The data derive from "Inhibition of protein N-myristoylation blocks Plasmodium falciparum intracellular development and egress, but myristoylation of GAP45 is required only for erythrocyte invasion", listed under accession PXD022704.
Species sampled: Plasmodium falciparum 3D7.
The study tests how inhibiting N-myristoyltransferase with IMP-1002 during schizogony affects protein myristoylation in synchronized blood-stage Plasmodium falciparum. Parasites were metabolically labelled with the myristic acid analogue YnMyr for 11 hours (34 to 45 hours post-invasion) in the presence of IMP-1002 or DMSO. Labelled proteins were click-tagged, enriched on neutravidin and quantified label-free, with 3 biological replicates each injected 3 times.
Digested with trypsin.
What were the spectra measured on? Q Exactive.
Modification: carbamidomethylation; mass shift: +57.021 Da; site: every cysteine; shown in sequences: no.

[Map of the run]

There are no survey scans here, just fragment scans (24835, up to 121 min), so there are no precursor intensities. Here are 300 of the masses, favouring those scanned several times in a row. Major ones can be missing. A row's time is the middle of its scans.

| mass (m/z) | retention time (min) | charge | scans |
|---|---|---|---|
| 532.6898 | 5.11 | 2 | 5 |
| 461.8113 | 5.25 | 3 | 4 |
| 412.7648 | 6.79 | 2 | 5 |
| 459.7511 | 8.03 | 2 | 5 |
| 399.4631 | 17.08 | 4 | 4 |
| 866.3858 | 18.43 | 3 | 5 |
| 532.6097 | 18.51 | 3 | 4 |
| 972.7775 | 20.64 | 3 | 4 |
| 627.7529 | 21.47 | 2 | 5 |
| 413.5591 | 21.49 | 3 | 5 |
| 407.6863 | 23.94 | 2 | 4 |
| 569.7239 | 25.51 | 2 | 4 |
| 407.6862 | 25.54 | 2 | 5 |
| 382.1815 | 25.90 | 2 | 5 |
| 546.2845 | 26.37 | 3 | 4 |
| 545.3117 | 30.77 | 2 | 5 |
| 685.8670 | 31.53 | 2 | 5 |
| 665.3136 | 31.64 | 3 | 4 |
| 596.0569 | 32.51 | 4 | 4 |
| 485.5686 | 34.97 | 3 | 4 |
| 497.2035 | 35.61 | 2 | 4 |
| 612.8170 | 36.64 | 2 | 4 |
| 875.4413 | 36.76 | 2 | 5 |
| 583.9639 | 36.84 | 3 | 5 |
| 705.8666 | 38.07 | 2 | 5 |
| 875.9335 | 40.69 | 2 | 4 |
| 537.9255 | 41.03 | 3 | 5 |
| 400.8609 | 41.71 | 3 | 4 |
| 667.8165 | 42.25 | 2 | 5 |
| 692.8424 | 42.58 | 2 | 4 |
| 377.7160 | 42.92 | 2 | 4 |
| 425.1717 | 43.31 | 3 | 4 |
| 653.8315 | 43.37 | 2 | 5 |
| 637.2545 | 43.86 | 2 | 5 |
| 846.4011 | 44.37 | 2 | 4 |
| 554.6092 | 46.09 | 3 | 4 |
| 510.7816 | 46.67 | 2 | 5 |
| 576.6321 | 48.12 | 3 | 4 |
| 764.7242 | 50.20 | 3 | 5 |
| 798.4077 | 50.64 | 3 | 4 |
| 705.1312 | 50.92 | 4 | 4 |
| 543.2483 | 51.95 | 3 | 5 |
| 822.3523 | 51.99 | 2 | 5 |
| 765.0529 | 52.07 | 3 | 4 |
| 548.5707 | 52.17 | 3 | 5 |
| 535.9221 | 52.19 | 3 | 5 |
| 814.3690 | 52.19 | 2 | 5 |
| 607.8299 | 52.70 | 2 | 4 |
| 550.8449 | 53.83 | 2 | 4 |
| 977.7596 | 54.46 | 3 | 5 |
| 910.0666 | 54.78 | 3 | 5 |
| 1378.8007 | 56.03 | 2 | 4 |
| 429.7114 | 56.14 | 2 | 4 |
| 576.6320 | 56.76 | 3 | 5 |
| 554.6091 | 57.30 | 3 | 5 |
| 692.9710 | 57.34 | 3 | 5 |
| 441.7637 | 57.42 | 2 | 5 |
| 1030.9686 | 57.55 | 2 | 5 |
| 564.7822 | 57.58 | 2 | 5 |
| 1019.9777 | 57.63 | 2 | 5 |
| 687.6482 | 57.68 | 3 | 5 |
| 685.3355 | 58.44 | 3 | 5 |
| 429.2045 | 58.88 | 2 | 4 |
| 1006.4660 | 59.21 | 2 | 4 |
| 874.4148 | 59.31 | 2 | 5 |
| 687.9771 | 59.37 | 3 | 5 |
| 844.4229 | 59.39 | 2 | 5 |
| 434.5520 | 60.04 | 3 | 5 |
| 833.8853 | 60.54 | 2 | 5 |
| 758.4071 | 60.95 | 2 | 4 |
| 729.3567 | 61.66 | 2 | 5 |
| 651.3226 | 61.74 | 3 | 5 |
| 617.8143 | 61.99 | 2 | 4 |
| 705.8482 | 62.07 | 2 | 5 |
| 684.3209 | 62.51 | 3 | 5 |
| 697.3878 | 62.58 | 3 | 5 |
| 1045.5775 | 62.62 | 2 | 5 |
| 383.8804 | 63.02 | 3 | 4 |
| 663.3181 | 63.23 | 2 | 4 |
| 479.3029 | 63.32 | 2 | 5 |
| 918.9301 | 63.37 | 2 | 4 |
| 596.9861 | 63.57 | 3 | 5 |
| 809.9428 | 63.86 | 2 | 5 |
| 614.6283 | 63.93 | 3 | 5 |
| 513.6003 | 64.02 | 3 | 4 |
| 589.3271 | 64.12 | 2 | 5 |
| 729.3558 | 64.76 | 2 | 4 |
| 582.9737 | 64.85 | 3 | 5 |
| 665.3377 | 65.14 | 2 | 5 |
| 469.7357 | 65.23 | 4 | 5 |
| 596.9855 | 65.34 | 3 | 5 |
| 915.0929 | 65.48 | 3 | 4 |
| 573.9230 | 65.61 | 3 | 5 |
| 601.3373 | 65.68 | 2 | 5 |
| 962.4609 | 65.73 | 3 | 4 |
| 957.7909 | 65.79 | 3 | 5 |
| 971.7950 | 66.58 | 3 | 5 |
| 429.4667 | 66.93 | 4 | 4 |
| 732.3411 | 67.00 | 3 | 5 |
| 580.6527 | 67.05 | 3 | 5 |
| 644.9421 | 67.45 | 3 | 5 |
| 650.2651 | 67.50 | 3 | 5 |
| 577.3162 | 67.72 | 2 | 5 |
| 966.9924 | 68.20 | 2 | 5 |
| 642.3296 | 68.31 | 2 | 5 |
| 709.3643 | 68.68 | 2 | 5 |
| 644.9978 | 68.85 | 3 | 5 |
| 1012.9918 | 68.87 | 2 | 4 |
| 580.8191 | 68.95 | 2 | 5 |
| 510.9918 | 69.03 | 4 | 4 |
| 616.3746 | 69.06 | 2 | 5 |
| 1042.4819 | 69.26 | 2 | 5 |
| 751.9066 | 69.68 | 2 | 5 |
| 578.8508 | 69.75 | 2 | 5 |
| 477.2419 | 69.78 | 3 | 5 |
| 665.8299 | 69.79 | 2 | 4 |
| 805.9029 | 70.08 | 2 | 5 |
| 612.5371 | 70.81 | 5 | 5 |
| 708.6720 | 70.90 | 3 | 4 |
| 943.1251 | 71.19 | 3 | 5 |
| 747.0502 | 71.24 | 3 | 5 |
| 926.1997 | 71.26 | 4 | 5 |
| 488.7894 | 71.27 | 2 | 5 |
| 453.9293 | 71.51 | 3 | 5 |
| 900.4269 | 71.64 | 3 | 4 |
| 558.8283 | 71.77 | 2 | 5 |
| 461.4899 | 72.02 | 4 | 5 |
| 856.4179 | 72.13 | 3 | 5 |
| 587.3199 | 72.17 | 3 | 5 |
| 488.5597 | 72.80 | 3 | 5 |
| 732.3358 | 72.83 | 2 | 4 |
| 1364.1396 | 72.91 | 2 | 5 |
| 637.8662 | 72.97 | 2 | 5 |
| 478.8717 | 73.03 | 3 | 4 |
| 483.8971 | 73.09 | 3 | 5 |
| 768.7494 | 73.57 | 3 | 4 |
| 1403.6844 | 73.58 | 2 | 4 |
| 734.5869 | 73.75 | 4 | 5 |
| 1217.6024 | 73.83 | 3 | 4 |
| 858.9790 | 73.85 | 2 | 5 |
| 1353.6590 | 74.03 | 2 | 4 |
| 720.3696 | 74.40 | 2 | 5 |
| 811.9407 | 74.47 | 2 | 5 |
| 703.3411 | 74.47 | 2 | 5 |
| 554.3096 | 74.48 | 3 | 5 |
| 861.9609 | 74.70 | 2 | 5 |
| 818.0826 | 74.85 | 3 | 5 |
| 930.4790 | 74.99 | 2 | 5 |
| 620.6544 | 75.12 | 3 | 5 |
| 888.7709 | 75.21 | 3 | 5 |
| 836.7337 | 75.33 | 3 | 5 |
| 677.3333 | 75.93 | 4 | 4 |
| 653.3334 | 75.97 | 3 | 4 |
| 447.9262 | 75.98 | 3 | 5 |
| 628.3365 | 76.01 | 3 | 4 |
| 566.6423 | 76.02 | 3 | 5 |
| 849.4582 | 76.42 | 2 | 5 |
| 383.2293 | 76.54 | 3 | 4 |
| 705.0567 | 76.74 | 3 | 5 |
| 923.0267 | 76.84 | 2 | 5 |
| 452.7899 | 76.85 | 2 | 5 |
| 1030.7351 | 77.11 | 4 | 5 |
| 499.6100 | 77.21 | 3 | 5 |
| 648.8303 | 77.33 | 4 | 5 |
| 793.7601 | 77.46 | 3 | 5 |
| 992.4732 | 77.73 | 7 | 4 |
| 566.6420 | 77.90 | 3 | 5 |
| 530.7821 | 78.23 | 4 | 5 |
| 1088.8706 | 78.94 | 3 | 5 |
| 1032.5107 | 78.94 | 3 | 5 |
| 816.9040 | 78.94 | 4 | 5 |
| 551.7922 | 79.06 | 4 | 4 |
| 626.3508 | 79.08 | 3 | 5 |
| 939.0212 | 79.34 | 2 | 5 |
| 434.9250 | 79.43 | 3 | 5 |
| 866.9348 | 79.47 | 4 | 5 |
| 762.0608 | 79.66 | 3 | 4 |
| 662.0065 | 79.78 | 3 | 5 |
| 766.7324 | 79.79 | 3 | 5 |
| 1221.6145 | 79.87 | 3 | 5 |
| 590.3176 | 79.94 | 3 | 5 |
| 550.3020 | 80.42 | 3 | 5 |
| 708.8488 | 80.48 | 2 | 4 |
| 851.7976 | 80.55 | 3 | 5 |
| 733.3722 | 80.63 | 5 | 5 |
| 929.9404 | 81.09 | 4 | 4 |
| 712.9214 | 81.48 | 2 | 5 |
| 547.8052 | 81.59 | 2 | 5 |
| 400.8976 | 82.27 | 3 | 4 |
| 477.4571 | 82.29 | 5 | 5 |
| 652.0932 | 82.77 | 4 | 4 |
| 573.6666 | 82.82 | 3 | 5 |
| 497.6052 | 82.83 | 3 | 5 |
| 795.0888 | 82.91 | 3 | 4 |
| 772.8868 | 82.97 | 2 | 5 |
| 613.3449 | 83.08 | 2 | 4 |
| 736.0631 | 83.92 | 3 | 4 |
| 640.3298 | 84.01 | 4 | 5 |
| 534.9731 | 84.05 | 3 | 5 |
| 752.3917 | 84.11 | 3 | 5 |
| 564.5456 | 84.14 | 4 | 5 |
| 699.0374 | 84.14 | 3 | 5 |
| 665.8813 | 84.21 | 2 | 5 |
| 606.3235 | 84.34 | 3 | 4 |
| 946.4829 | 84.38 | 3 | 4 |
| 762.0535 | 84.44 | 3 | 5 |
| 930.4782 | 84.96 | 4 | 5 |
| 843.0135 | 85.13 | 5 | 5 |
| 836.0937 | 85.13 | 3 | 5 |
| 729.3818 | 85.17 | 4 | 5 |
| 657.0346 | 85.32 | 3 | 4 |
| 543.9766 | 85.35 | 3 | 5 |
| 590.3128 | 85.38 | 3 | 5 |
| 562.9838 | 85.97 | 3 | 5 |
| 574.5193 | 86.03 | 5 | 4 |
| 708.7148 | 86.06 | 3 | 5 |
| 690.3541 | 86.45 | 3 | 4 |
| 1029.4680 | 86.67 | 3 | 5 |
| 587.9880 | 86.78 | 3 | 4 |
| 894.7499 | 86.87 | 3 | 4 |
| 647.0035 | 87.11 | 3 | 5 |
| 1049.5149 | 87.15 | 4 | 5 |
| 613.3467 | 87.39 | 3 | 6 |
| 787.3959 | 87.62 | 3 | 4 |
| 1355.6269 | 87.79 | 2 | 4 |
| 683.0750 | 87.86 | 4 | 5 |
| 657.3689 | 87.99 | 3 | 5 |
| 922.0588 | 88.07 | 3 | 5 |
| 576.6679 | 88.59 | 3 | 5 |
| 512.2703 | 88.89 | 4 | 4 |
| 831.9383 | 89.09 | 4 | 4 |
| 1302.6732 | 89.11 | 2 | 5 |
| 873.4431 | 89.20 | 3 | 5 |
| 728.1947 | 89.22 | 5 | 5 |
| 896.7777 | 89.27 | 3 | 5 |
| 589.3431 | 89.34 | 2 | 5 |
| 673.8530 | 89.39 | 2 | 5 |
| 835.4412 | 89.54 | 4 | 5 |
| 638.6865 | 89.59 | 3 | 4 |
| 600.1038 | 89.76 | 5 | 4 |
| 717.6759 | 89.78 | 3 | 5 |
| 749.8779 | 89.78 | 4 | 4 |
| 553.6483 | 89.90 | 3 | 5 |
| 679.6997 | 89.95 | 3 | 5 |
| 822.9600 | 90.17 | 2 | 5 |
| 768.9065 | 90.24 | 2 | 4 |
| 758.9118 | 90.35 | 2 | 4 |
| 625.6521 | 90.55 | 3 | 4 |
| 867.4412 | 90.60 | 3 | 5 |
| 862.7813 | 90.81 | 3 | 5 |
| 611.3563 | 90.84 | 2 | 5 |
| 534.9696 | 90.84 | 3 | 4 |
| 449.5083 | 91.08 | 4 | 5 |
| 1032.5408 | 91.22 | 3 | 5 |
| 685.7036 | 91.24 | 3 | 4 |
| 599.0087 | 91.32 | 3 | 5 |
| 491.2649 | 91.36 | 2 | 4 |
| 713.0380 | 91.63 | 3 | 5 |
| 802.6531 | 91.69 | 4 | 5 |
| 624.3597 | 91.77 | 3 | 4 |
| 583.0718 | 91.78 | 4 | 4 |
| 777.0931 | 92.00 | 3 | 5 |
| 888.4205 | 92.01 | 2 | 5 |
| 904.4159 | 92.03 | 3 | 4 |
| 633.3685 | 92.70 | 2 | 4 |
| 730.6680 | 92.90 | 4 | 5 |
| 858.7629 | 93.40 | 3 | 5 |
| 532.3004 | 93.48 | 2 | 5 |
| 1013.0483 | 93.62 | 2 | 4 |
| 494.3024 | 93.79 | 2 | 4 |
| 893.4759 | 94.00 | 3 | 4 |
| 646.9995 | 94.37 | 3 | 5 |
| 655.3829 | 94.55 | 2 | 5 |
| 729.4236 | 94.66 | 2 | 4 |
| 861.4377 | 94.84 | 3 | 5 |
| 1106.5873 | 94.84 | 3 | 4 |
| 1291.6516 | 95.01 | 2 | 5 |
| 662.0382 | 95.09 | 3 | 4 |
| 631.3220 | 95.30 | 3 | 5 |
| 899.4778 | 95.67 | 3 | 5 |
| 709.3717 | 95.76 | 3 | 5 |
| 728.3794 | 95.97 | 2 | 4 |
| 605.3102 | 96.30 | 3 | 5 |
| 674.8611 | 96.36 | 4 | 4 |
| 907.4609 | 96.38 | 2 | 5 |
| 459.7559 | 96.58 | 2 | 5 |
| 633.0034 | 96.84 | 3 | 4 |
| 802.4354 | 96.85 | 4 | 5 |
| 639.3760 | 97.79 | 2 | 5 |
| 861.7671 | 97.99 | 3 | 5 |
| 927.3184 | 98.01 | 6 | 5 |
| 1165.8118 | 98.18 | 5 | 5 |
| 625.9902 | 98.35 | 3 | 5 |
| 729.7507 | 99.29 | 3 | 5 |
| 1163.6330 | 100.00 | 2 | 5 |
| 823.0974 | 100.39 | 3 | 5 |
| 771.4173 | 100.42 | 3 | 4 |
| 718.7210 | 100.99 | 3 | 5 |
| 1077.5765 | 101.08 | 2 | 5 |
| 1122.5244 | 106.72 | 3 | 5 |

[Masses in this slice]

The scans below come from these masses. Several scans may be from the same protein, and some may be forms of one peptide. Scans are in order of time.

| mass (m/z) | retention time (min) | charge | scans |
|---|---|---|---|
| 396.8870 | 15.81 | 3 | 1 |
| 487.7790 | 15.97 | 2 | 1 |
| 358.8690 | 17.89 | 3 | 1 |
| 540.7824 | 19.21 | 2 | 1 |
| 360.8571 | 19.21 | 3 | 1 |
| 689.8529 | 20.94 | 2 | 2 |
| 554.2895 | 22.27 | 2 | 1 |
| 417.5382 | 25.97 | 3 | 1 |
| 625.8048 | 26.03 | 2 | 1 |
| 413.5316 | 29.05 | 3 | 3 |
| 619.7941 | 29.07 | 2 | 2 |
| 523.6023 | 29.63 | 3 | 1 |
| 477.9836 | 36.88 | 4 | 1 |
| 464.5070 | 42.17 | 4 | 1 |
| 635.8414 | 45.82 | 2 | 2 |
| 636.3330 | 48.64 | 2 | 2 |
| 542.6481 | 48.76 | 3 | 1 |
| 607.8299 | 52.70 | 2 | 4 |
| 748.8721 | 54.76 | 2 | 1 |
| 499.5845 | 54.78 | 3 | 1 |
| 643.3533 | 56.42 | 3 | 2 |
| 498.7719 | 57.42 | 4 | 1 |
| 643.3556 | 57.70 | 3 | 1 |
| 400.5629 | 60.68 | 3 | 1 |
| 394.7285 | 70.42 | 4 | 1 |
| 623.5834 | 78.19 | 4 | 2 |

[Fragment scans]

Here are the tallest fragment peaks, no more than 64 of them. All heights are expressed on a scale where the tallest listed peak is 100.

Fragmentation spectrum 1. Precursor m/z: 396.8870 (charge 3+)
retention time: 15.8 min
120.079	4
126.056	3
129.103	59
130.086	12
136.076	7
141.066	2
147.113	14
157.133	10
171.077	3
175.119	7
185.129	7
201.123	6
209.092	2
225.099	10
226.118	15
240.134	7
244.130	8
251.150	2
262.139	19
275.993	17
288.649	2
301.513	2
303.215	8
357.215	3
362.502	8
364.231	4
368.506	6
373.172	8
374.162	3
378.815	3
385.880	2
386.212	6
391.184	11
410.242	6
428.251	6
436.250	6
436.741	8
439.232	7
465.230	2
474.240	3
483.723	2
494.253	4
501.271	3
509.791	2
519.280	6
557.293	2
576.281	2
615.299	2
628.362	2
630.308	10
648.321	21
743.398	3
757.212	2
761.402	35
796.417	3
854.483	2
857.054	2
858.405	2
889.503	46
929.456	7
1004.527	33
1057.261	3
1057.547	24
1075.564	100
Labelled peaks:
y1 +K 147.11
y2 +D 262.14
y3 +E 391.18
y4 +K 519.28
y5 +E 648.32
y6 +I 761.40
y7 +K 889.50
y8 +D 1004.53
y9 +A 1075.56
b2 +LA 185.13
b4 +DK 428.25
y1-18 129.10
y1-17 130.09
y2-18 244.13
y3-18 373.17
y3-17 374.16
y4-18 501.27
y5-18 630.31
y6-18 743.40
y7-18^2 436.25
y7-17^2 436.74
y8-17^2 494.25
y9-18 1057.55
b4-18 410.24
a2 157.13
internal DKI 357.22
Peptide call: LADKIEKEDK
Estimated probability: 99%
Source protein: Endoplasmic reticulum chaperone BIP (PF3D7_0917900, Q8I2X4)

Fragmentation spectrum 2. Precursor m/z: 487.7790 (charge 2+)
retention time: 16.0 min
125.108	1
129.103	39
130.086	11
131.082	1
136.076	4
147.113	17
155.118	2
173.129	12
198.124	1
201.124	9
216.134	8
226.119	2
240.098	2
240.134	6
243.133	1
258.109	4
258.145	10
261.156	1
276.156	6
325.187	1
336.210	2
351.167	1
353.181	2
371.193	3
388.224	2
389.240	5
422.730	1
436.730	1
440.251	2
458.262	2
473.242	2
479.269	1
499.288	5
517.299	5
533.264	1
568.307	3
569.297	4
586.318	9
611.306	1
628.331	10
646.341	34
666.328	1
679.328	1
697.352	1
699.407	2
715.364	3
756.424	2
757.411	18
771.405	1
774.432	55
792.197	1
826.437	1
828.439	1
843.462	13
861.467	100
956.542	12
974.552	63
Labelled peaks:
y1 +K 147.11
y2 +E 276.16
y3 +I 389.24
y4 +Q 517.30
y5 +E 646.34
y6 +K 774.43
y7 +S 861.47
b2 +LS 201.12
b4 +KE 458.26
b5 +Q 586.32
b6 +I 699.41
b7 +E 828.44
y1-18 129.10
y1-17 130.09
y2-18 258.15
y4-18 499.29
y5-18 628.33
y6-18 756.42
y6-17 757.41
y7-18 843.46
b4-18 440.25
b5-18 568.31
b5-17 569.30
a2 173.13
p-17^2 479.27
p 974.55
internal SK-18 198.12
internal SK 216.13
internal EQ-18 240.10
internal IE 243.13
internal EQ 258.11
internal EQI-18 353.18
internal EQI 371.19
Peptide call: LSKEQIEK
Estimated probability: 99%
Source protein: Endoplasmic reticulum chaperone BIP (PF3D7_0917900, Q8I2X4)

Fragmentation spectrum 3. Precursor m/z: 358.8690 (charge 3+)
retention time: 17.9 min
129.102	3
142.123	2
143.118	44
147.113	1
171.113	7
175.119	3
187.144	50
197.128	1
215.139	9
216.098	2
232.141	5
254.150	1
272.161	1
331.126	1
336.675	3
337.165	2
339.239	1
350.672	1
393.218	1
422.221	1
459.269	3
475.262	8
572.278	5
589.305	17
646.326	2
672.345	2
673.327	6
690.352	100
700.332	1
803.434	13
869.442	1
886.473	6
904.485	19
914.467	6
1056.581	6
Labelled peaks:
y1 +R 175.12
y2 +G 232.14
y4 +DK 475.26
y5 +N 589.31
y6 +T 690.35
y7 +I 803.43
y8 +T 904.49
b2 +GI 171.11
b3 +T 272.16
y5-17 572.28
y6-18 672.35
y6-17 673.33
y6-18^2 336.68
y6-17^2 337.17
y7-18^2 393.22
y8-18 886.47
b3-18 254.15
a2 143.12
internal IT-28 187.14
internal IT-18 197.13
internal IT 215.14
internal TN 216.10
internal TND 331.13
Peptide call: GITITNDKGR
Estimated probability: 99%
Source protein: Endoplasmic reticulum chaperone BIP (PF3D7_0917900, Q8I2X4)

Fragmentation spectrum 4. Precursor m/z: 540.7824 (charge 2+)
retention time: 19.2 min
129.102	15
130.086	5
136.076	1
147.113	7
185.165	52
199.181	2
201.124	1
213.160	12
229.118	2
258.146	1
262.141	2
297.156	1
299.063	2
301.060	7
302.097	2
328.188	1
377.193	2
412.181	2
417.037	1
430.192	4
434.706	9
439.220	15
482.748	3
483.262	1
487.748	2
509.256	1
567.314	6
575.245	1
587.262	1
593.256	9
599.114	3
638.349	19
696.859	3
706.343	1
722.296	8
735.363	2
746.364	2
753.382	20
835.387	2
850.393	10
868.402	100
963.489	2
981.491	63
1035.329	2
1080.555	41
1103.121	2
Labelled peaks:
y1 +K 147.11
y3 +YE 439.22
y4 +K 567.31
y5 +A 638.35
y6 +D 753.38
y6^2 377.19
y7 +D 868.40
y7^2 434.71
y8 +L 981.49
b2 +VL 213.16
b3 +D 328.19
y1-18 129.10
y1-17 130.09
y2-18 258.15
y6-18 735.36
y7-18 850.39
y8-18 963.49
a2 185.17
p 1080.56
internal LD-28 201.12
internal LD 229.12
internal DDA 302.10
internal DDAK 430.19
Y immonium 136.08
Peptide call: VLDDAKYEK
Estimated probability: 99%
Source protein: Endoplasmic reticulum chaperone BIP (PF3D7_0917900, Q8I2X4)

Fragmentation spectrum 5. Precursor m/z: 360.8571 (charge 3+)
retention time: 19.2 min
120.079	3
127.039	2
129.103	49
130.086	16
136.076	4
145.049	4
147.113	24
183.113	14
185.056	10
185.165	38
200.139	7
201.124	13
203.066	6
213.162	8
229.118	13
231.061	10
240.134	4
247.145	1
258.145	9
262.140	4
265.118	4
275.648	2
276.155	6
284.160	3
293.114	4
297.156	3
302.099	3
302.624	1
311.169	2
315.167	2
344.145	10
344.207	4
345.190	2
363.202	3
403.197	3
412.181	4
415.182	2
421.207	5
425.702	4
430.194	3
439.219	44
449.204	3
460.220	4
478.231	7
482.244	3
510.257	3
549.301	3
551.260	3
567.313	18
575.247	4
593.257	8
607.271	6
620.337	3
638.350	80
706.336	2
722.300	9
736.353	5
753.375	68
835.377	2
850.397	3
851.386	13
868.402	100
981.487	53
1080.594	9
The same neutral mass as scan 4, at another charge and at about the same time. The peaks in common include that scan's b2, y1, y3, y4, y5, y6, y7 and y8.
Labelled peaks:
y1 +K 147.11
y2 +E 276.16
y3 +Y 439.22
y4 +K 567.31
y4^2 284.16
y5 +A 638.35
y6 +D 753.38
y7 +D 868.40
y8 +L 981.49
b2 +VL 213.16
y1-18 129.10
y1-17 130.09
y2-18 258.15
y3-18 421.21
y4-18 549.30
y4-17^2 275.65
y5-18 620.34
y5-17^2 311.17
y6-17 736.35
y7-18 850.40
y7-18^2 425.70
y8-18^2 482.24
a2 185.17
internal AK 200.14
internal LD-28 201.12
internal DD-28 203.07
internal LD 229.12
internal DD 231.06
internal YE-28 265.12
internal YE 293.11
internal DDA 302.10
internal DAK 315.17
internal LDD 344.15
internal AKY 363.20
internal LDDA 415.18
internal DDAK 430.19
internal DAKY 478.23
Y immonium 136.08
Peptide call: VLDDAKYEK
Estimated probability: 99%
Source protein: Endoplasmic reticulum chaperone BIP (PF3D7_0917900, Q8I2X4)

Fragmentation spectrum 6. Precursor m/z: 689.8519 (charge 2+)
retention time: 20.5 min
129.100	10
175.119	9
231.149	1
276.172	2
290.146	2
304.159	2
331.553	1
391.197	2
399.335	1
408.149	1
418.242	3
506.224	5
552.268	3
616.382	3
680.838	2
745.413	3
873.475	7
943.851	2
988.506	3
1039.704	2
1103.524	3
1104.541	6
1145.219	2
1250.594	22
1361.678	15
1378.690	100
Labelled peaks:
y1 +R 175.12
y2 +D 290.15
y3 +K 418.24
y5 +VV 616.38
y6 +E 745.41
y7 +Q 873.48
y8 +D 988.51
y9 +D 1103.52
y9^2 552.27
y10 +F 1250.59
b2 +KF 276.17
b3 +D 391.20
b4 +D 506.22
p-18^2 680.84
p 1378.69
Peptide call: KFDDQEVVKDR
Estimated probability: 99%
Source protein: Endoplasmic reticulum chaperone BIP (PF3D7_0917900, Q8I2X4)

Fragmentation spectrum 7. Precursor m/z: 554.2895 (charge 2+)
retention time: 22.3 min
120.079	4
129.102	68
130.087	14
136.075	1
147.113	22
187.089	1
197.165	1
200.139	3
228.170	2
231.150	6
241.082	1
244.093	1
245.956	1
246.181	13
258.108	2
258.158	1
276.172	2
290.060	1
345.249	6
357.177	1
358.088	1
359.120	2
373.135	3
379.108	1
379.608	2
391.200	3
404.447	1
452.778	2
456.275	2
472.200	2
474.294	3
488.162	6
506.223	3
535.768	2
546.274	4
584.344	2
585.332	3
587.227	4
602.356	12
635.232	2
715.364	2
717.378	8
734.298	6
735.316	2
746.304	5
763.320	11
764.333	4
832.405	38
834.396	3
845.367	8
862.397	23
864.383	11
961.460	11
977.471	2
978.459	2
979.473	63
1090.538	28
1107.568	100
Compared with scan 6, the neutral mass is about 271.12 Da lighter. The peaks in common include that scan's b2, b3 and b4. Shifted by that mass: that scan's y3 to 147.11 (y1 here), y5 to 345.25 (y3 here), y6 to 474.29 (y4 here), y7 to 602.36 (y5 here), y8 to 717.38 (y6 here).
Labelled peaks:
y1 +K 147.11
y2 +V 246.18
y3 +V 345.25
y4 +E 474.29
y5 +Q 602.36
y6 +D 717.38
y7 +D 832.41
y8 +F 979.47
b2 +KF 276.17
b3 +D 391.20
b4 +D 506.22
b6 +QE 763.32
b7 +V 862.40
b8 +V 961.46
y1-18 129.10
y1-17 130.09
y2-18 228.17
y4-18 456.28
y5-18 584.34
y5-17 585.33
b2-18 258.16
b6-17 746.30
b7-17 845.37
a7 834.40
p 1107.57
internal DQ 244.09
internal QE 258.11
internal QEV 357.18
internal DDQ 359.12
internal DQE 373.14
internal DDQE 488.16
F immonium 120.08
Peptide call: KFDDQEVVK
Estimated probability: 99%
Source protein: Endoplasmic reticulum chaperone BIP (PF3D7_0917900, Q8I2X4)

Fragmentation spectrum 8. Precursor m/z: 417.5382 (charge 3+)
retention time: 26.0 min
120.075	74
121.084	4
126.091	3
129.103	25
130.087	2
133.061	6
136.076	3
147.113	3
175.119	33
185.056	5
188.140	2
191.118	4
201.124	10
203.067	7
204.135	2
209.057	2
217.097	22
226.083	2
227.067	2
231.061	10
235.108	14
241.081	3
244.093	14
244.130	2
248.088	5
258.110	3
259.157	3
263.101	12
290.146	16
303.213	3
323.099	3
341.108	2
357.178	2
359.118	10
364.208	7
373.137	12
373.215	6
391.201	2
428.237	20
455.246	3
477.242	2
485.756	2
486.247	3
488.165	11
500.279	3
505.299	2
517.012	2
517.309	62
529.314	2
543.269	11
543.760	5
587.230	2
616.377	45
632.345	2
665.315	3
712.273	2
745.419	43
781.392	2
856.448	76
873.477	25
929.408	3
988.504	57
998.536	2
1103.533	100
Against scan 6, this peptide measures about 128.10 Da lighter. Recurring here: that scan's y1, y2, y5, y6, y7, y8 and y9. Moved by the same mass: that scan's b3 to 263.10 (b2 here).
Labelled peaks:
y1 +R 175.12
y2 +D 290.15
y4 +VK 517.31
y4^2 259.16
y5 +V 616.38
y6 +E 745.42
y6^2 373.22
y7 +Q 873.48
y8 +D 988.50
y9 +D 1103.53
b2 +FD 263.10
y4-17 500.28
y6-18^2 364.21
y7-17 856.45
y7-18^2 428.24
y8-18^2 485.76
y8-17^2 486.25
y9-18^2 543.27
y9-17^2 543.76
a2 235.11
internal DD-28 203.07
internal DD 231.06
internal DQ 244.09
internal KD 244.13
internal QE 258.11
internal QEV 357.18
internal DDQ 359.12
internal DQE 373.14
internal DDQE 488.17
Peptide call: FDDQEVVKDR
Estimated probability: 99%
Source protein: Endoplasmic reticulum chaperone BIP (PF3D7_0917900, Q8I2X4)

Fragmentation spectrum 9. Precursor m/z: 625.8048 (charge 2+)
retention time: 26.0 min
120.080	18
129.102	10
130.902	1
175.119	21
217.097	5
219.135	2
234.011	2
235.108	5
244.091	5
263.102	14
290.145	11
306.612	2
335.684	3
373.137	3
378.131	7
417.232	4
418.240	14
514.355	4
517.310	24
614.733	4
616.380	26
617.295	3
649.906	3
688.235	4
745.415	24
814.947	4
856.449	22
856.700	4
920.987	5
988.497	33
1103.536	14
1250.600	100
Same neutral mass as scan 8, in a different charge state and at about the same time. The peaks in common include that scan's b2, y1, y2, y4, y5, y6, y8 and y9.
Labelled peaks:
y1 +R 175.12
y2 +D 290.15
y3 +K 418.24
y4 +V 517.31
y5 +V 616.38
y6 +E 745.42
y8 +DQ 988.50
y9 +D 1103.54
b2 +FD 263.10
b3 +D 378.13
y7-17 856.45
a2 235.11
p-17^2 617.30
p 1250.60
internal DQ 244.09
internal DQE 373.14
F immonium 120.08
Peptide call: FDDQEVVKDR
Estimated probability: 99%
Source protein: Endoplasmic reticulum chaperone BIP (PF3D7_0917900, Q8I2X4)

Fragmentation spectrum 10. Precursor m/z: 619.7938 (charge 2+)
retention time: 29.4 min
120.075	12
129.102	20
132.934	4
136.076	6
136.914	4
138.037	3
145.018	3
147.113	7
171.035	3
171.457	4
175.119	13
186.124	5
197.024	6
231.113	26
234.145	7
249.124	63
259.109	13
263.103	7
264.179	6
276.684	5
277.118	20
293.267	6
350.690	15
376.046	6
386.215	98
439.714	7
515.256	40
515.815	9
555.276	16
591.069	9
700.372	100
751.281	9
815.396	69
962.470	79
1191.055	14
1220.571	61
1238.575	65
Labelled peaks:
y1 +R 175.12
y3 +PN 386.22
y4 +E 515.26
y6 +GK 700.37
y6^2 350.69
y7 +N[Deamidated] 815.40
y8 +F 962.47
y9^2 +F 555.28
b2 +EF 277.12
b2-18 259.11
a2 249.12
p 1238.58
internal GK 186.12
internal FN[Deamidated] 263.10
Peptide call: EFFN[Deamidated]GKEPNR
Estimated probability: 99%
Source protein: Endoplasmic reticulum chaperone BIP (PF3D7_0917900, Q8I2X4)

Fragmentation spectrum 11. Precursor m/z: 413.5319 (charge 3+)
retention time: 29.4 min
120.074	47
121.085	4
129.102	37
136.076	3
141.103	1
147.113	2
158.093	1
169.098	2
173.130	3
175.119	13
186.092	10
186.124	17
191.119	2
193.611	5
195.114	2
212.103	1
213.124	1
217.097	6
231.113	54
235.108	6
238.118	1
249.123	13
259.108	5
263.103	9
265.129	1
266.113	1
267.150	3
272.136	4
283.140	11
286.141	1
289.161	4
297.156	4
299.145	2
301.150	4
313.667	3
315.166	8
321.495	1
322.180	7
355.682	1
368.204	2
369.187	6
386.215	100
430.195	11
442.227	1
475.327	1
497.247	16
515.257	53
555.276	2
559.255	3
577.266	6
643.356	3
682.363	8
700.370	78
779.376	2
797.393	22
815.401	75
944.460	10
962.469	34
The same neutral mass as scan 10, at another charge and at about the same time. Recurring here: scan 10's y1, y3, y4, y6, y7, y8 and y9^2.
Labelled peaks:
y1 +R 175.12
y2 +N 289.16
y3 +P 386.22
y3^2 193.61
y4 +E 515.26
y5 +K 643.36
y5^2 322.18
y6 +G 700.37
y7 +N[Deamidated] 815.40
y8 +F 962.47
y8^3 321.50
y9^2 +F 555.28
y1-17 158.09
y2-17 272.14
y3-18 368.20
y3-17 369.19
y4-18 497.25
y5-17^2 313.67
y6-18 682.36
y7-18 797.39
y8-18 944.46
b2-18 259.11
a2 249.12
internal GK 186.12
internal PN 212.10
internal FN[Deamidated]-28 235.11
internal FN[Deamidated] 263.10
internal GKE-18 297.16
internal N[Deamidated]GK 301.15
internal GKE 315.17
internal N[Deamidated]GKE 430.20
Peptide call: EFFN[Deamidated]GKEPNR
Estimated probability: 99%
Source protein: Endoplasmic reticulum chaperone BIP (PF3D7_0917900, Q8I2X4)

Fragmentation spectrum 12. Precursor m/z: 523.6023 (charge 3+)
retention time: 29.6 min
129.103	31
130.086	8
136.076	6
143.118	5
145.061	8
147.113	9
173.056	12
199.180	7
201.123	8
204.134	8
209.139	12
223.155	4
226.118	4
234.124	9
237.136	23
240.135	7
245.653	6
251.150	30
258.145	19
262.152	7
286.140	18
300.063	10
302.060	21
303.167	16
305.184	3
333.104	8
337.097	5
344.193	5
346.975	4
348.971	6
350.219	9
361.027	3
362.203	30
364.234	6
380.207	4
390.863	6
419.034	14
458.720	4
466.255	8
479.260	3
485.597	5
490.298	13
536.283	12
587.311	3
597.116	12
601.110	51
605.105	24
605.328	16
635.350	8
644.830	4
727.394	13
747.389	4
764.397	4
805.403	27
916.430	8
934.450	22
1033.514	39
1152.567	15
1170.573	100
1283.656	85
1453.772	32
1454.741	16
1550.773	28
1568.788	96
Labelled peaks:
y1 +K 147.11
y2 +G 204.13
y3 +T 305.18
y4 +G 362.20
y5 +K 490.30
y5^2 245.65
y6 +D 605.33
y6^2 303.17
y8 +AE 805.40
y9 +E 934.45
y10 +V 1033.51
y11 +H 1170.57
y12 +L 1283.66
y13^3 +I 466.26
y14 +G 1453.77
y14^2 727.39
b2 +N[Deamidated]G 173.06
b3 +I 286.14
b5 +LH 536.28
b6 +V 635.35
b7 +E 764.40
y1-18 129.10
y1-17 130.09
y4-18 344.19
y5-17^2 237.14
y6-18 587.31
y9-18 916.43
y9-18^2 458.72
y11-18 1152.57
a2 145.06
a3 258.15
p 1568.79
internal LH-28 223.16
internal LH 251.15
internal LHV 350.22
internal ILH 364.23
internal LHVE 479.26
Peptide call: N[Deamidated]GILHVEAEDKGTGK
Estimated probability: 99%
Source protein: Endoplasmic reticulum chaperone BIP (PF3D7_0917900, Q8I2X4)

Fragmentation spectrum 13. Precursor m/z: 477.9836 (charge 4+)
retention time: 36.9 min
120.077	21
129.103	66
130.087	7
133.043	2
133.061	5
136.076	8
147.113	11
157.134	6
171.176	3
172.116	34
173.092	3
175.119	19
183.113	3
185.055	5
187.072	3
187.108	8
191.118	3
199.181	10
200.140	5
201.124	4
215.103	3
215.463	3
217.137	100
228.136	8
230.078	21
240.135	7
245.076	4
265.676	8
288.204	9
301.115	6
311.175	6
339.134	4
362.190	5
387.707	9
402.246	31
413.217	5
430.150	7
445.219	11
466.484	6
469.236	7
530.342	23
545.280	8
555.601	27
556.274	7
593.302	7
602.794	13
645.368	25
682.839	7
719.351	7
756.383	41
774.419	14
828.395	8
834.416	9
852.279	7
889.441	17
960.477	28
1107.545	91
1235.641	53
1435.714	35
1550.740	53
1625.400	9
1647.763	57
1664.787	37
Labelled peaks:
y1 +R 175.12
y2 +L 288.20
y3 +N 402.25
y4 +K 530.34
y4^2 265.68
y5 +D 645.37
y6 +E 774.42
y6^2 387.71
y7 +D 889.44
y7^2 445.22
y8 +A 960.48
y9 +F 1107.55
y10 +K 1235.64
y11^2 +E 682.84
y12 +A 1435.71
y13 +D 1550.74
y14 +N 1664.79
y14^3 555.60
y15^3 +I 593.30
y14-17 1647.76
a2 217.14
internal DA 187.07
internal IN-28 200.14
internal IN 228.14
internal ND 230.08
internal DE 245.08
internal NDA 301.12
Peptide call: MINDAEKFADEDKNLR
Estimated probability: 99%
Source protein: Endoplasmic reticulum chaperone BIP (PF3D7_0917900, Q8I2X4)

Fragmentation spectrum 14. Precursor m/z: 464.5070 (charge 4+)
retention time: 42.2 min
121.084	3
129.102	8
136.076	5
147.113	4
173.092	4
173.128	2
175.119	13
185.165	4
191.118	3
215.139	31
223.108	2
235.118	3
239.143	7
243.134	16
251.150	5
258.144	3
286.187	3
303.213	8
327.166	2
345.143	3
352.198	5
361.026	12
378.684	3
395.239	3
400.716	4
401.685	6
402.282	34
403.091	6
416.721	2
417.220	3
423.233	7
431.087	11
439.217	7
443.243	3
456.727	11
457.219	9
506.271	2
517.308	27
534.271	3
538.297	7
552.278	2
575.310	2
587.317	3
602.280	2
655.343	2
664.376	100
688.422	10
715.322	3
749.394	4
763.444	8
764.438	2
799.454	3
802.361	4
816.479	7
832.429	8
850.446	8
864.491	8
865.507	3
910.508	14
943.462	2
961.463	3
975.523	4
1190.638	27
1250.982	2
Labelled peaks:
y1 +R 175.12
y2 +K 303.21
y3 +V 402.28
y4 +D 517.31
y5 +F 664.38
y6 +V 763.44
y7 +T 864.49
y11^3 443.24
y14^3 +ATL 538.30
b2 +LE 243.13
y2-17 286.19
y8-17 975.52
b8-18^2 423.23
b11-18^2 587.32
b15-17^2 832.43
a2 215.14
internal AT 173.09
internal HP 235.12
internal LH 251.15
internal PTQ 327.17
internal TLH 352.20
Peptide call: LEATLHPTQTVFDVKR
Estimated probability: 99%
Source protein: Endoplasmic reticulum chaperone BIP (PF3D7_0917900, Q8I2X4)

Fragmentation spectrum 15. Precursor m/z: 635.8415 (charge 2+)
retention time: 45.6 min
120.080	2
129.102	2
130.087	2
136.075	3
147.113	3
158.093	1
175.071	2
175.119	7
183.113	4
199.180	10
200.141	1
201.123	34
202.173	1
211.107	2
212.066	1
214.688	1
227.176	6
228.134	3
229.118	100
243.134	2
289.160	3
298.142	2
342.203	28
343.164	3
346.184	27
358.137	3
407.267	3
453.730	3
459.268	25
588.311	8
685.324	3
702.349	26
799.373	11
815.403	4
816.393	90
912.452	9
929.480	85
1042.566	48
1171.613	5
Labelled peaks:
y1 +R 175.12
y2 +N 289.16
y3 +G 346.18
y4 +L 459.27
y5 +E 588.31
y6 +N 702.35
y7 +N 816.39
y8 +L 929.48
y9 +I 1042.57
y10 +E 1171.61
b2 +VE 229.12
b3 +I 342.20
y1-17 158.09
y6-17 685.32
y6-17^2 343.16
y7-17 799.37
y8-17 912.45
b2-18 211.11
a2 201.12
internal IL-28 199.18
internal LN-28 200.14
internal IL 227.18
internal LN 228.13
internal EI 243.13
internal NNE 358.14
Peptide call: VEILNNELGNR
Estimated probability: 99%
Source protein: Endoplasmic reticulum chaperone BIP (PF3D7_0917900, Q8I2X4)

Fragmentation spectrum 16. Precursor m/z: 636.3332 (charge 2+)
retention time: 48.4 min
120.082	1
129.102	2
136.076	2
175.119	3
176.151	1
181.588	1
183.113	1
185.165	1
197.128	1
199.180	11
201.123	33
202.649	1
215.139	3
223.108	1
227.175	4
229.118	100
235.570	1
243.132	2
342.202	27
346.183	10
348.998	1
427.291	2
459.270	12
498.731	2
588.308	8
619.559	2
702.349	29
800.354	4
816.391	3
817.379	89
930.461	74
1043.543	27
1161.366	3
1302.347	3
Relative to scan 15, this peptide measures about 0.98 Da heavier. The peaks in common include scan 15's b2, b3, y1, y3, y4, y5 and y6. Shifted by that mass: that scan's y7 to 817.38, y8 to 930.46, y9 to 1043.54.
Labelled peaks:
y1 +R 175.12
y3 +GN 346.18
y4 +L 459.27
y5 +E 588.31
y6 +N 702.35
y7 +N[Deamidated] 817.38
y8 +L 930.46
y9 +I 1043.54
b2 +VE 229.12
b3 +I 342.20
y7-17 800.35
a2 201.12
internal IL-28 199.18
internal EI-28 215.14
internal IL 227.18
internal EI 243.13
Peptide call: VEILN[Deamidated]NELGNR
Estimated probability: 98%
Source protein: Endoplasmic reticulum chaperone BIP (PF3D7_0917900, Q8I2X4)

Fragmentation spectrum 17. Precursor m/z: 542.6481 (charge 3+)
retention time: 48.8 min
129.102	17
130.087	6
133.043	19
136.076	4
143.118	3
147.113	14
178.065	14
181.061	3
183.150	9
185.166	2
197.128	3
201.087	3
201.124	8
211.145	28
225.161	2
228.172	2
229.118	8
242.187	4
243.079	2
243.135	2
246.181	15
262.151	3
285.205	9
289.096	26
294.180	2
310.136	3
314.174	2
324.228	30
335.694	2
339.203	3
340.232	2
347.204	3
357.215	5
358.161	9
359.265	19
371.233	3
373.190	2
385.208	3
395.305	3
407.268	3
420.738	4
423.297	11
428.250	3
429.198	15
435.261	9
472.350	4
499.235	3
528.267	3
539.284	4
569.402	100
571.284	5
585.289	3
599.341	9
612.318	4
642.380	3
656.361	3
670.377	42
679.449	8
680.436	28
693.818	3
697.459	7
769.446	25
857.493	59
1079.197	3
Labelled peaks:
y1 +K 147.11
y2 +V 246.18
y3 +I 359.27
y4 +I 472.35
y5 +P 569.40
y5^2 285.21
y6 +Q 697.46
y7 +C 857.49
b2 +LK 242.19
b3 +D 357.22
b5 +LE 599.34
b6 +A 670.38
b6^2 335.69
b7 +V 769.45
y1-18 129.10
y1-17 130.09
y2-18 228.17
y6-17 680.44
y7-17^2 420.74
b2-17 225.16
b3-18 339.20
a6 642.38
internal PI-28 183.15
internal EA 201.09
internal DL-28 201.12
internal PI 211.15
internal DL 229.12
internal LE 243.14
internal CQ 289.10
internal LEA 314.17
internal PII 324.23
internal DLE 358.16
internal PIIV 423.30
internal DLEA 429.20
internal CQPI 499.24
C(cam) immonium 133.04
Peptide call: LKDLEAVCQPIIVK
Estimated probability: 99%
Source protein: Endoplasmic reticulum chaperone BIP (PF3D7_0917900, Q8I2X4)

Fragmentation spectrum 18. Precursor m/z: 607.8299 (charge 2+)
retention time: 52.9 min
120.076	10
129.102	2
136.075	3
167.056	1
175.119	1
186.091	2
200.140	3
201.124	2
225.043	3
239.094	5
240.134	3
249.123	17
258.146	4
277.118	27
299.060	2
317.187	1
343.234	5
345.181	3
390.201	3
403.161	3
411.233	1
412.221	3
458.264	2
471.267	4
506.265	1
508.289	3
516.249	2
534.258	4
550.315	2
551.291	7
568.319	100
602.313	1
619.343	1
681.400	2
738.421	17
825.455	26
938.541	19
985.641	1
Labelled peaks:
y1 +R 175.12
y4 +PAQ 471.27
y5 +P 568.32
y6 +I 681.40
y7 +G 738.42
y8 +S 825.46
y9 +L 938.54
b2 +FE 277.12
b3 +L 390.20
b5 +SG 534.26
y5-17 551.29
b5-18 516.25
a2 249.12
internal LS 201.12
internal LSG-18 240.13
internal LSG 258.15
Peptide call: FELSGIPPAQR
Estimated probability: 99%
Source protein: Endoplasmic reticulum chaperone BIP (PF3D7_0917900, Q8I2X4)

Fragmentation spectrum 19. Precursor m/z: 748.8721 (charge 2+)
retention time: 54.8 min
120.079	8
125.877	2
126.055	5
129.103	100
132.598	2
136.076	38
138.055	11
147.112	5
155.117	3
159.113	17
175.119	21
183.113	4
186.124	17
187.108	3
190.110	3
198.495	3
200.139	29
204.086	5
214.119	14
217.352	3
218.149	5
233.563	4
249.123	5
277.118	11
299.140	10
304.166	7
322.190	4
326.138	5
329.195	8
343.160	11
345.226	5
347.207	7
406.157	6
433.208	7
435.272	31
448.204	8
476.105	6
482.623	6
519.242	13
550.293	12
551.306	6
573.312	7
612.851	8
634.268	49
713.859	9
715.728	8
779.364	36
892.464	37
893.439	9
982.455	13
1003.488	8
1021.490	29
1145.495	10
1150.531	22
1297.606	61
Labelled peaks:
y1 +R 175.12
y2 +F 322.19
y3 +L 435.27
y4 +D 550.29
y6 +ND 779.36
y7 +L 892.46
y8 +E 1021.49
y9 +E 1150.53
y10 +F 1297.61
b2 +AK 200.14
b3 +F 347.21
y8-18 1003.49
b2-17 183.11
b3-18 329.20
internal FE-28 249.12
internal FE 277.12
internal LND 343.16
internal FEE 406.16
internal FEEL 519.24
F immonium 120.08
Peptide call: AKFEELNDDLFR
Estimated probability: 99%
Source protein: Endoplasmic reticulum chaperone BIP (PF3D7_0917900, Q8I2X4)

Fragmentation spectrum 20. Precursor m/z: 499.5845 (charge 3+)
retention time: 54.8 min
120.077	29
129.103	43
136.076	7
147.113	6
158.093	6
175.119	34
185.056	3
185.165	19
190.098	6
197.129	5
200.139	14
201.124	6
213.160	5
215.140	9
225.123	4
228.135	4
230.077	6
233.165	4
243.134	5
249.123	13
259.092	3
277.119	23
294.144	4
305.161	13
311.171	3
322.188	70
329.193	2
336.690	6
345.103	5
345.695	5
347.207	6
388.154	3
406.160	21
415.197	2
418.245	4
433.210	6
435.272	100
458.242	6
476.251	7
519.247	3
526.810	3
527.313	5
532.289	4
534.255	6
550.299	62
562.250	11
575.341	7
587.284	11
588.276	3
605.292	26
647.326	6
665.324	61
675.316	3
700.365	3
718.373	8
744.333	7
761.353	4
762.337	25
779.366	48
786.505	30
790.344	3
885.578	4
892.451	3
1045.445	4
The same neutral mass as scan 19, at another charge and at about the same time. Shared peaks include scan 19's b2, b3, y1, y2, y3, y4, y6 and y7.
Labelled peaks:
y1 +R 175.12
y2 +F 322.19
y3 +L 435.27
y4 +D 550.30
y5 +D 665.32
y6 +N 779.37
y7 +L 892.45
b2 +AK 200.14
b3 +F 347.21
b4 +E 476.25
b5 +E 605.29
b6 +L 718.37
b10^2 588.28
y1-17 158.09
y2-17 305.16
y3-17 418.25
y4-18 532.29
y6-18 761.35
y6-17 762.34
b4-18 458.24
b5-18 587.28
b5-18^2 294.14
b6-18 700.37
b9-17 1045.45
internal EL-28 215.14
internal EL-18 225.12
internal LN 228.14
internal ND 230.08
internal EL 243.13
internal FE-28 249.12
internal EE 259.09
internal FE 277.12
internal NDD 345.10
internal FEE 406.16
internal FEEL 519.25
internal KFEE 534.26
Peptide call: AKFEELNDDLFR
Estimated probability: 98%
Source protein: Endoplasmic reticulum chaperone BIP (PF3D7_0917900, Q8I2X4)

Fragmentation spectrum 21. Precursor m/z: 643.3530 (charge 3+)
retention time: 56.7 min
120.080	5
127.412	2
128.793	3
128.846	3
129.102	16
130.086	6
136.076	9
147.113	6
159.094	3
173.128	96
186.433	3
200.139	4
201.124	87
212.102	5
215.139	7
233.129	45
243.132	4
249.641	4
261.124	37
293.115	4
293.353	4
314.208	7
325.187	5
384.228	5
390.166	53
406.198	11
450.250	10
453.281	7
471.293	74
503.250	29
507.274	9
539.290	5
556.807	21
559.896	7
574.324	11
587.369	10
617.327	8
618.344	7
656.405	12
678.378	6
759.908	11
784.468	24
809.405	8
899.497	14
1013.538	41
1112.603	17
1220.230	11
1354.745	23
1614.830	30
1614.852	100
Labelled peaks:
y1 +K 147.11
y4 +PNI 471.29
y6 +GK 656.41
y7 +Q 784.47
y8 +N[Deamidated] 899.50
y8^2 450.25
y9 +N 1013.54
y9^2 507.27
y10 +V 1112.60
y10^2 556.81
y12 +EI 1354.75
y14 +PY 1614.85
b2 +SL 201.12
b3 +L 314.21
b5 +PY 574.32
y1-18 129.10
y1-17 130.09
y4-18 453.28
y7-17^2 384.23
a2 173.13
internal PN 212.10
internal EI-28 215.14
internal PY-28 233.13
internal EI 243.13
internal PY 261.12
internal YE 293.12
internal PNI 325.19
internal PYE 390.17
internal YEI 406.20
internal LPYE 503.25
Y immonium 136.08
Peptide call: SLLPYEIVNN[Deamidated]QGKPNIK
Estimated probability: 98%
Source protein: Endoplasmic reticulum chaperone BIP (PF3D7_0917900, Q8I2X4)

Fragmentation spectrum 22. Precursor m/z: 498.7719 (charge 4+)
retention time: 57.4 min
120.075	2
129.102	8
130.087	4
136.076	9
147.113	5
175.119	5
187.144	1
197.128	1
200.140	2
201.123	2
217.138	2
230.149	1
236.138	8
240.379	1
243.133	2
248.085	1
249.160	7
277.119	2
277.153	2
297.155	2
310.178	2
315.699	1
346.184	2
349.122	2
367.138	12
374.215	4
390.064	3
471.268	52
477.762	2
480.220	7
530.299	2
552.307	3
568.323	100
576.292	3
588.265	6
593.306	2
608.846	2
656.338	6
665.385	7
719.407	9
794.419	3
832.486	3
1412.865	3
Compared with scan 18, the neutral mass is about 777.41 Da heavier. The peaks in common include that scan's y1, y4 and y5.
Labelled peaks:
y1 +R 175.12
y3 +AQ 374.22
y4 +P 471.27
y4^2 236.14
y5 +P 568.32
b3 +DNH 367.14
b4 +L 480.22
b5 +L 593.31
b5^2 297.16
b12^2 656.34
b3-18 349.12
internal LS 201.12
internal EL 243.13
internal FE 277.12
Peptide call: DNHLLGKFELSGIPPAQR
Estimated probability: 90%
Source protein: Endoplasmic reticulum chaperone BIP (PF3D7_0917900, Q8I2X4)

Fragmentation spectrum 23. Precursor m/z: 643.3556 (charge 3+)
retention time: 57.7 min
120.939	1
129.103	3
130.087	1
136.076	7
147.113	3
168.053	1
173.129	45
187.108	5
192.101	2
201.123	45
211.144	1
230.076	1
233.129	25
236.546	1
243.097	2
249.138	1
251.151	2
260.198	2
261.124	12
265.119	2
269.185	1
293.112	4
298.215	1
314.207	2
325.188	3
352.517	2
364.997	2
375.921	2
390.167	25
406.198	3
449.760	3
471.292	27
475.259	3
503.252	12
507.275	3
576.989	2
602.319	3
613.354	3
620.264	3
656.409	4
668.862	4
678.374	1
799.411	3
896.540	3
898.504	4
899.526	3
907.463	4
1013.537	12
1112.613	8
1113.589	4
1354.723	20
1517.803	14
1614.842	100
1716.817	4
Same precursor as scan 21. A modification may sit on another residue here, which would move the fragments between the two sites. The peaks in common include scan 21's y1, y4, y6, y9, y9^2, y10, y12 and y14.
Labelled peaks:
y1 +K 147.11
y2 +I 260.20
y4 +PN 471.29
y6 +GK 656.41
y8 +NQ 898.50
y8^2 449.76
y9 +N[Deamidated] 1013.54
y9^2 507.28
y10 +V 1112.61
y11^2 +I 613.35
y12 +E 1354.72
y13 +Y 1517.80
y14 +P 1614.84
b2 +SL 201.12
b3 +L 314.21
y1-18 129.10
y1-17 130.09
y12-18^2 668.86
y14-17^2 799.41
a2 173.13
internal LP 211.14
internal N[Deamidated]N 230.08
internal PY-28 233.13
internal PY 261.12
internal YE-28 265.12
internal YE 293.11
internal PNI 325.19
internal PYE 390.17
internal YEI 406.20
internal LPYE 503.25
internal PYEIV 602.32
Y immonium 136.08
Peptide call: SLLPYEIVN[Deamidated]NQGKPNIK
Estimated probability: 98%
Source protein: Endoplasmic reticulum chaperone BIP (PF3D7_0917900, Q8I2X4)

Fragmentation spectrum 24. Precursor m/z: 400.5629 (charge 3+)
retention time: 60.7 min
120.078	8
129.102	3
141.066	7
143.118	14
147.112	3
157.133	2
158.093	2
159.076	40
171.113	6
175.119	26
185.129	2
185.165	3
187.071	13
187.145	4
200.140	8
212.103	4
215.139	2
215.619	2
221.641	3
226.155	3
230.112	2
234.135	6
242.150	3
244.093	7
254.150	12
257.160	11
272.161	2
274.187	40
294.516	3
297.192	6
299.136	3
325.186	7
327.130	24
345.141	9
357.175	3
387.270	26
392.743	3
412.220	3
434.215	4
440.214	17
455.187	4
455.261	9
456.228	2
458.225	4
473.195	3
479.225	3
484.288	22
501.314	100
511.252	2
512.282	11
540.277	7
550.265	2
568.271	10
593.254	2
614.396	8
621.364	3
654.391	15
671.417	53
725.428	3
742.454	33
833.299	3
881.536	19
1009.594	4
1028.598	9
Labelled peaks:
y1 +R 175.12
y2 +V 274.19
y3 +I 387.27
y4 +N 501.31
y5 +L 614.40
y6 +G 671.42
y7 +A 742.45
b2 +DA 187.07
b3 +G 244.09
b4 +T 345.14
b5 +I 458.23
y1-17 158.09
y2-17 257.16
y4-17 484.29
y6-17 654.39
y7-17 725.43
b4-18 327.13
b5-18 440.21
b6-18 511.25
b7-18 568.27
a2 159.08
internal GL-28 143.12
internal IA-28 157.13
internal GL 171.11
internal IA 185.13
internal TI-28 187.15
internal AGT-18 212.10
internal TI 215.14
internal AGT 230.11
internal IAG 242.15
internal GTI-18 254.15
internal GTI 272.16
Peptide call: DAGTIAGLNIVR
Estimated probability: 99%
Source protein: Endoplasmic reticulum chaperone BIP (PF3D7_0917900, Q8I2X4)

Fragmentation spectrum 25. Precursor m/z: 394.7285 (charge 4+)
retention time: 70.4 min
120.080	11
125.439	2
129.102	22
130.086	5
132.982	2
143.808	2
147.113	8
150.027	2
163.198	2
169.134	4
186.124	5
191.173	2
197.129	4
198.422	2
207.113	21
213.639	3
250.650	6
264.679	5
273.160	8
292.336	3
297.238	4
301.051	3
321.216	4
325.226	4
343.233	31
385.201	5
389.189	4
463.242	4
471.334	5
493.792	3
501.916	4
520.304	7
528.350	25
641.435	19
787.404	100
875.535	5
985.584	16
Labelled peaks:
y1 +K 147.11
y3 +PV 343.23
y4 +K 471.33
y5 +G 528.35
y5^2 264.68
y6 +L 641.44
y8 +SF 875.54
b3 +MKE 389.19
y1-18 129.10
y1-17 130.09
y3-18 325.23
y9-18 985.58
y9-17^2 493.79
F immonium 120.08
Peptide call: MKEIAQSFLGKPVK
Estimated probability: 99%
Source protein: Endoplasmic reticulum chaperone BIP (PF3D7_0917900, Q8I2X4)

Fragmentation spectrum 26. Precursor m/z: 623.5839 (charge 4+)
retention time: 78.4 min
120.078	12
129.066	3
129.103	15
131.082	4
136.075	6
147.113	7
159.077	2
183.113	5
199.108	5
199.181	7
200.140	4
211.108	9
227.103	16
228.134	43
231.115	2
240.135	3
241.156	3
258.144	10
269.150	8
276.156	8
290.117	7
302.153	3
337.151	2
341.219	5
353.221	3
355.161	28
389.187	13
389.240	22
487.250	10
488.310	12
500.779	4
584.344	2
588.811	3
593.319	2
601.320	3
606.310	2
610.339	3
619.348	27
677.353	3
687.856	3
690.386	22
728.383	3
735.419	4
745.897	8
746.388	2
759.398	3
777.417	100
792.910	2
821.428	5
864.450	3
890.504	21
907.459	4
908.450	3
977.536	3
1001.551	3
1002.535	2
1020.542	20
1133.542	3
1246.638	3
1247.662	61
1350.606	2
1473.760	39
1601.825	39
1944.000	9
Labelled peaks:
y1 +K 147.11
y2 +E 276.16
y3 +L 389.24
y4 +V 488.31
y5 +M 619.35
y6 +A 690.39
y7 +S 777.42
y8 +I 890.50
b2 +VQ 228.13
b3 +I 341.22
b5 +KD 584.34
b10^2 588.81
b11 +A 1247.66
b13 +PE 1473.76
b14 +Q 1601.83
b16^3 +IS 601.32
y1-18 129.10
y2-18 258.14
y9-18^2 500.78
b2-17 211.11
b13-18^2 728.38
a2 200.14
internal SA-28 131.08
internal SA 159.08
internal PE-28 199.11
internal PE 227.10
internal MV 231.12
internal SAM 290.12
internal AMV 302.15
internal PEQ-18 337.15
internal PEQ 355.16
internal SAMV 389.19
internal KDKD 487.25
Peptide call: VQIKDKDTTFAPEQISAMVLEK
Estimated probability: 99%
Source protein: Endoplasmic reticulum chaperone BIP (PF3D7_0917900, Q8I2X4)

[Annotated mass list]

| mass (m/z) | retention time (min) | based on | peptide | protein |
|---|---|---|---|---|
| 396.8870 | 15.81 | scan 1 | LADKIEKEDK | Endoplasmic reticulum chaperone BIP (Q8I2X4) |
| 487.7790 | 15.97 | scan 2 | LSKEQIEK | Endoplasmic reticulum chaperone BIP (Q8I2X4) |
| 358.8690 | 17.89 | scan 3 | GITITNDKGR | Endoplasmic reticulum chaperone BIP (Q8I2X4) |
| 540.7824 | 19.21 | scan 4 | VLDDAKYEK | Endoplasmic reticulum chaperone BIP (Q8I2X4) |
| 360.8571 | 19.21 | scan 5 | VLDDAKYEK | Endoplasmic reticulum chaperone BIP (Q8I2X4) |
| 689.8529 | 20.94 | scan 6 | KFDDQEVVKDR | Endoplasmic reticulum chaperone BIP (Q8I2X4) |
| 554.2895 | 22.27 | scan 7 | KFDDQEVVK | Endoplasmic reticulum chaperone BIP (Q8I2X4) |
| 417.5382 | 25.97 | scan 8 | FDDQEVVKDR | Endoplasmic reticulum chaperone BIP (Q8I2X4) |
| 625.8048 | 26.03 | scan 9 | FDDQEVVKDR | Endoplasmic reticulum chaperone BIP (Q8I2X4) |
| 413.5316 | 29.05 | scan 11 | EFFN[Deamidated]GKEPNR | Endoplasmic reticulum chaperone BIP (Q8I2X4) |
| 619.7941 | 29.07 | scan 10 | EFFN[Deamidated]GKEPNR | Endoplasmic reticulum chaperone BIP (Q8I2X4) |
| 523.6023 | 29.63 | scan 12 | N[Deamidated]GILHVEAEDKGTGK | Endoplasmic reticulum chaperone BIP (Q8I2X4) |
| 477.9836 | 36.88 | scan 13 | MINDAEKFADEDKNLR | Endoplasmic reticulum chaperone BIP (Q8I2X4) |
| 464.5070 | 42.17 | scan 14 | LEATLHPTQTVFDVKR | Endoplasmic reticulum chaperone BIP (Q8I2X4) |
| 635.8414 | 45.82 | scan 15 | VEILNNELGNR | Endoplasmic reticulum chaperone BIP (Q8I2X4) |
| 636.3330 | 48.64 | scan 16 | VEILN[Deamidated]NELGNR | Endoplasmic reticulum chaperone BIP (Q8I2X4) |
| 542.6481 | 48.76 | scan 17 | LKDLEAVCQPIIVK | Endoplasmic reticulum chaperone BIP (Q8I2X4) |
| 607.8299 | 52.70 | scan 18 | FELSGIPPAQR | Endoplasmic reticulum chaperone BIP (Q8I2X4) |
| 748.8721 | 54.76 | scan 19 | AKFEELNDDLFR | Endoplasmic reticulum chaperone BIP (Q8I2X4) |
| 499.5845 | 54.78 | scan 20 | AKFEELNDDLFR | Endoplasmic reticulum chaperone BIP (Q8I2X4) |
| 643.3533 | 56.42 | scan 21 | SLLPYEIVNN[Deamidated]QGKPNIK | Endoplasmic reticulum chaperone BIP (Q8I2X4) |
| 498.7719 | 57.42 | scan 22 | DNHLLGKFELSGIPPAQR | Endoplasmic reticulum chaperone BIP (Q8I2X4) |
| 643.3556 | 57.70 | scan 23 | SLLPYEIVN[Deamidated]NQGKPNIK | Endoplasmic reticulum chaperone BIP (Q8I2X4) |
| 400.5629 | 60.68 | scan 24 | DAGTIAGLNIVR | Endoplasmic reticulum chaperone BIP (Q8I2X4) |
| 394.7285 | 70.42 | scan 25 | MKEIAQSFLGKPVK | Endoplasmic reticulum chaperone BIP (Q8I2X4) |
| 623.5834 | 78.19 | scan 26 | VQIKDKDTTFAPEQISAMVLEK | Endoplasmic reticulum chaperone BIP (Q8I2X4) |

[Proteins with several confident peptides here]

- Scans 1, 2, 3, 4, 5, 6, 7, 8, 9, 10, 11, 12, 13, 14, 15, 16, 17, 18, 19, 20, 21, 22, 23, 24, 25 and 26: 20 peptides of Endoplasmic reticulum chaperone BIP (PF3D7_0917900, Q8I2X4). These scans cover residues 50-60, 81-96, 101-164, 184-195, 322-333, 342-350, 374-383, 471-488, 502-516, 519-552, 578-587 and 616-629 of its 652 residues.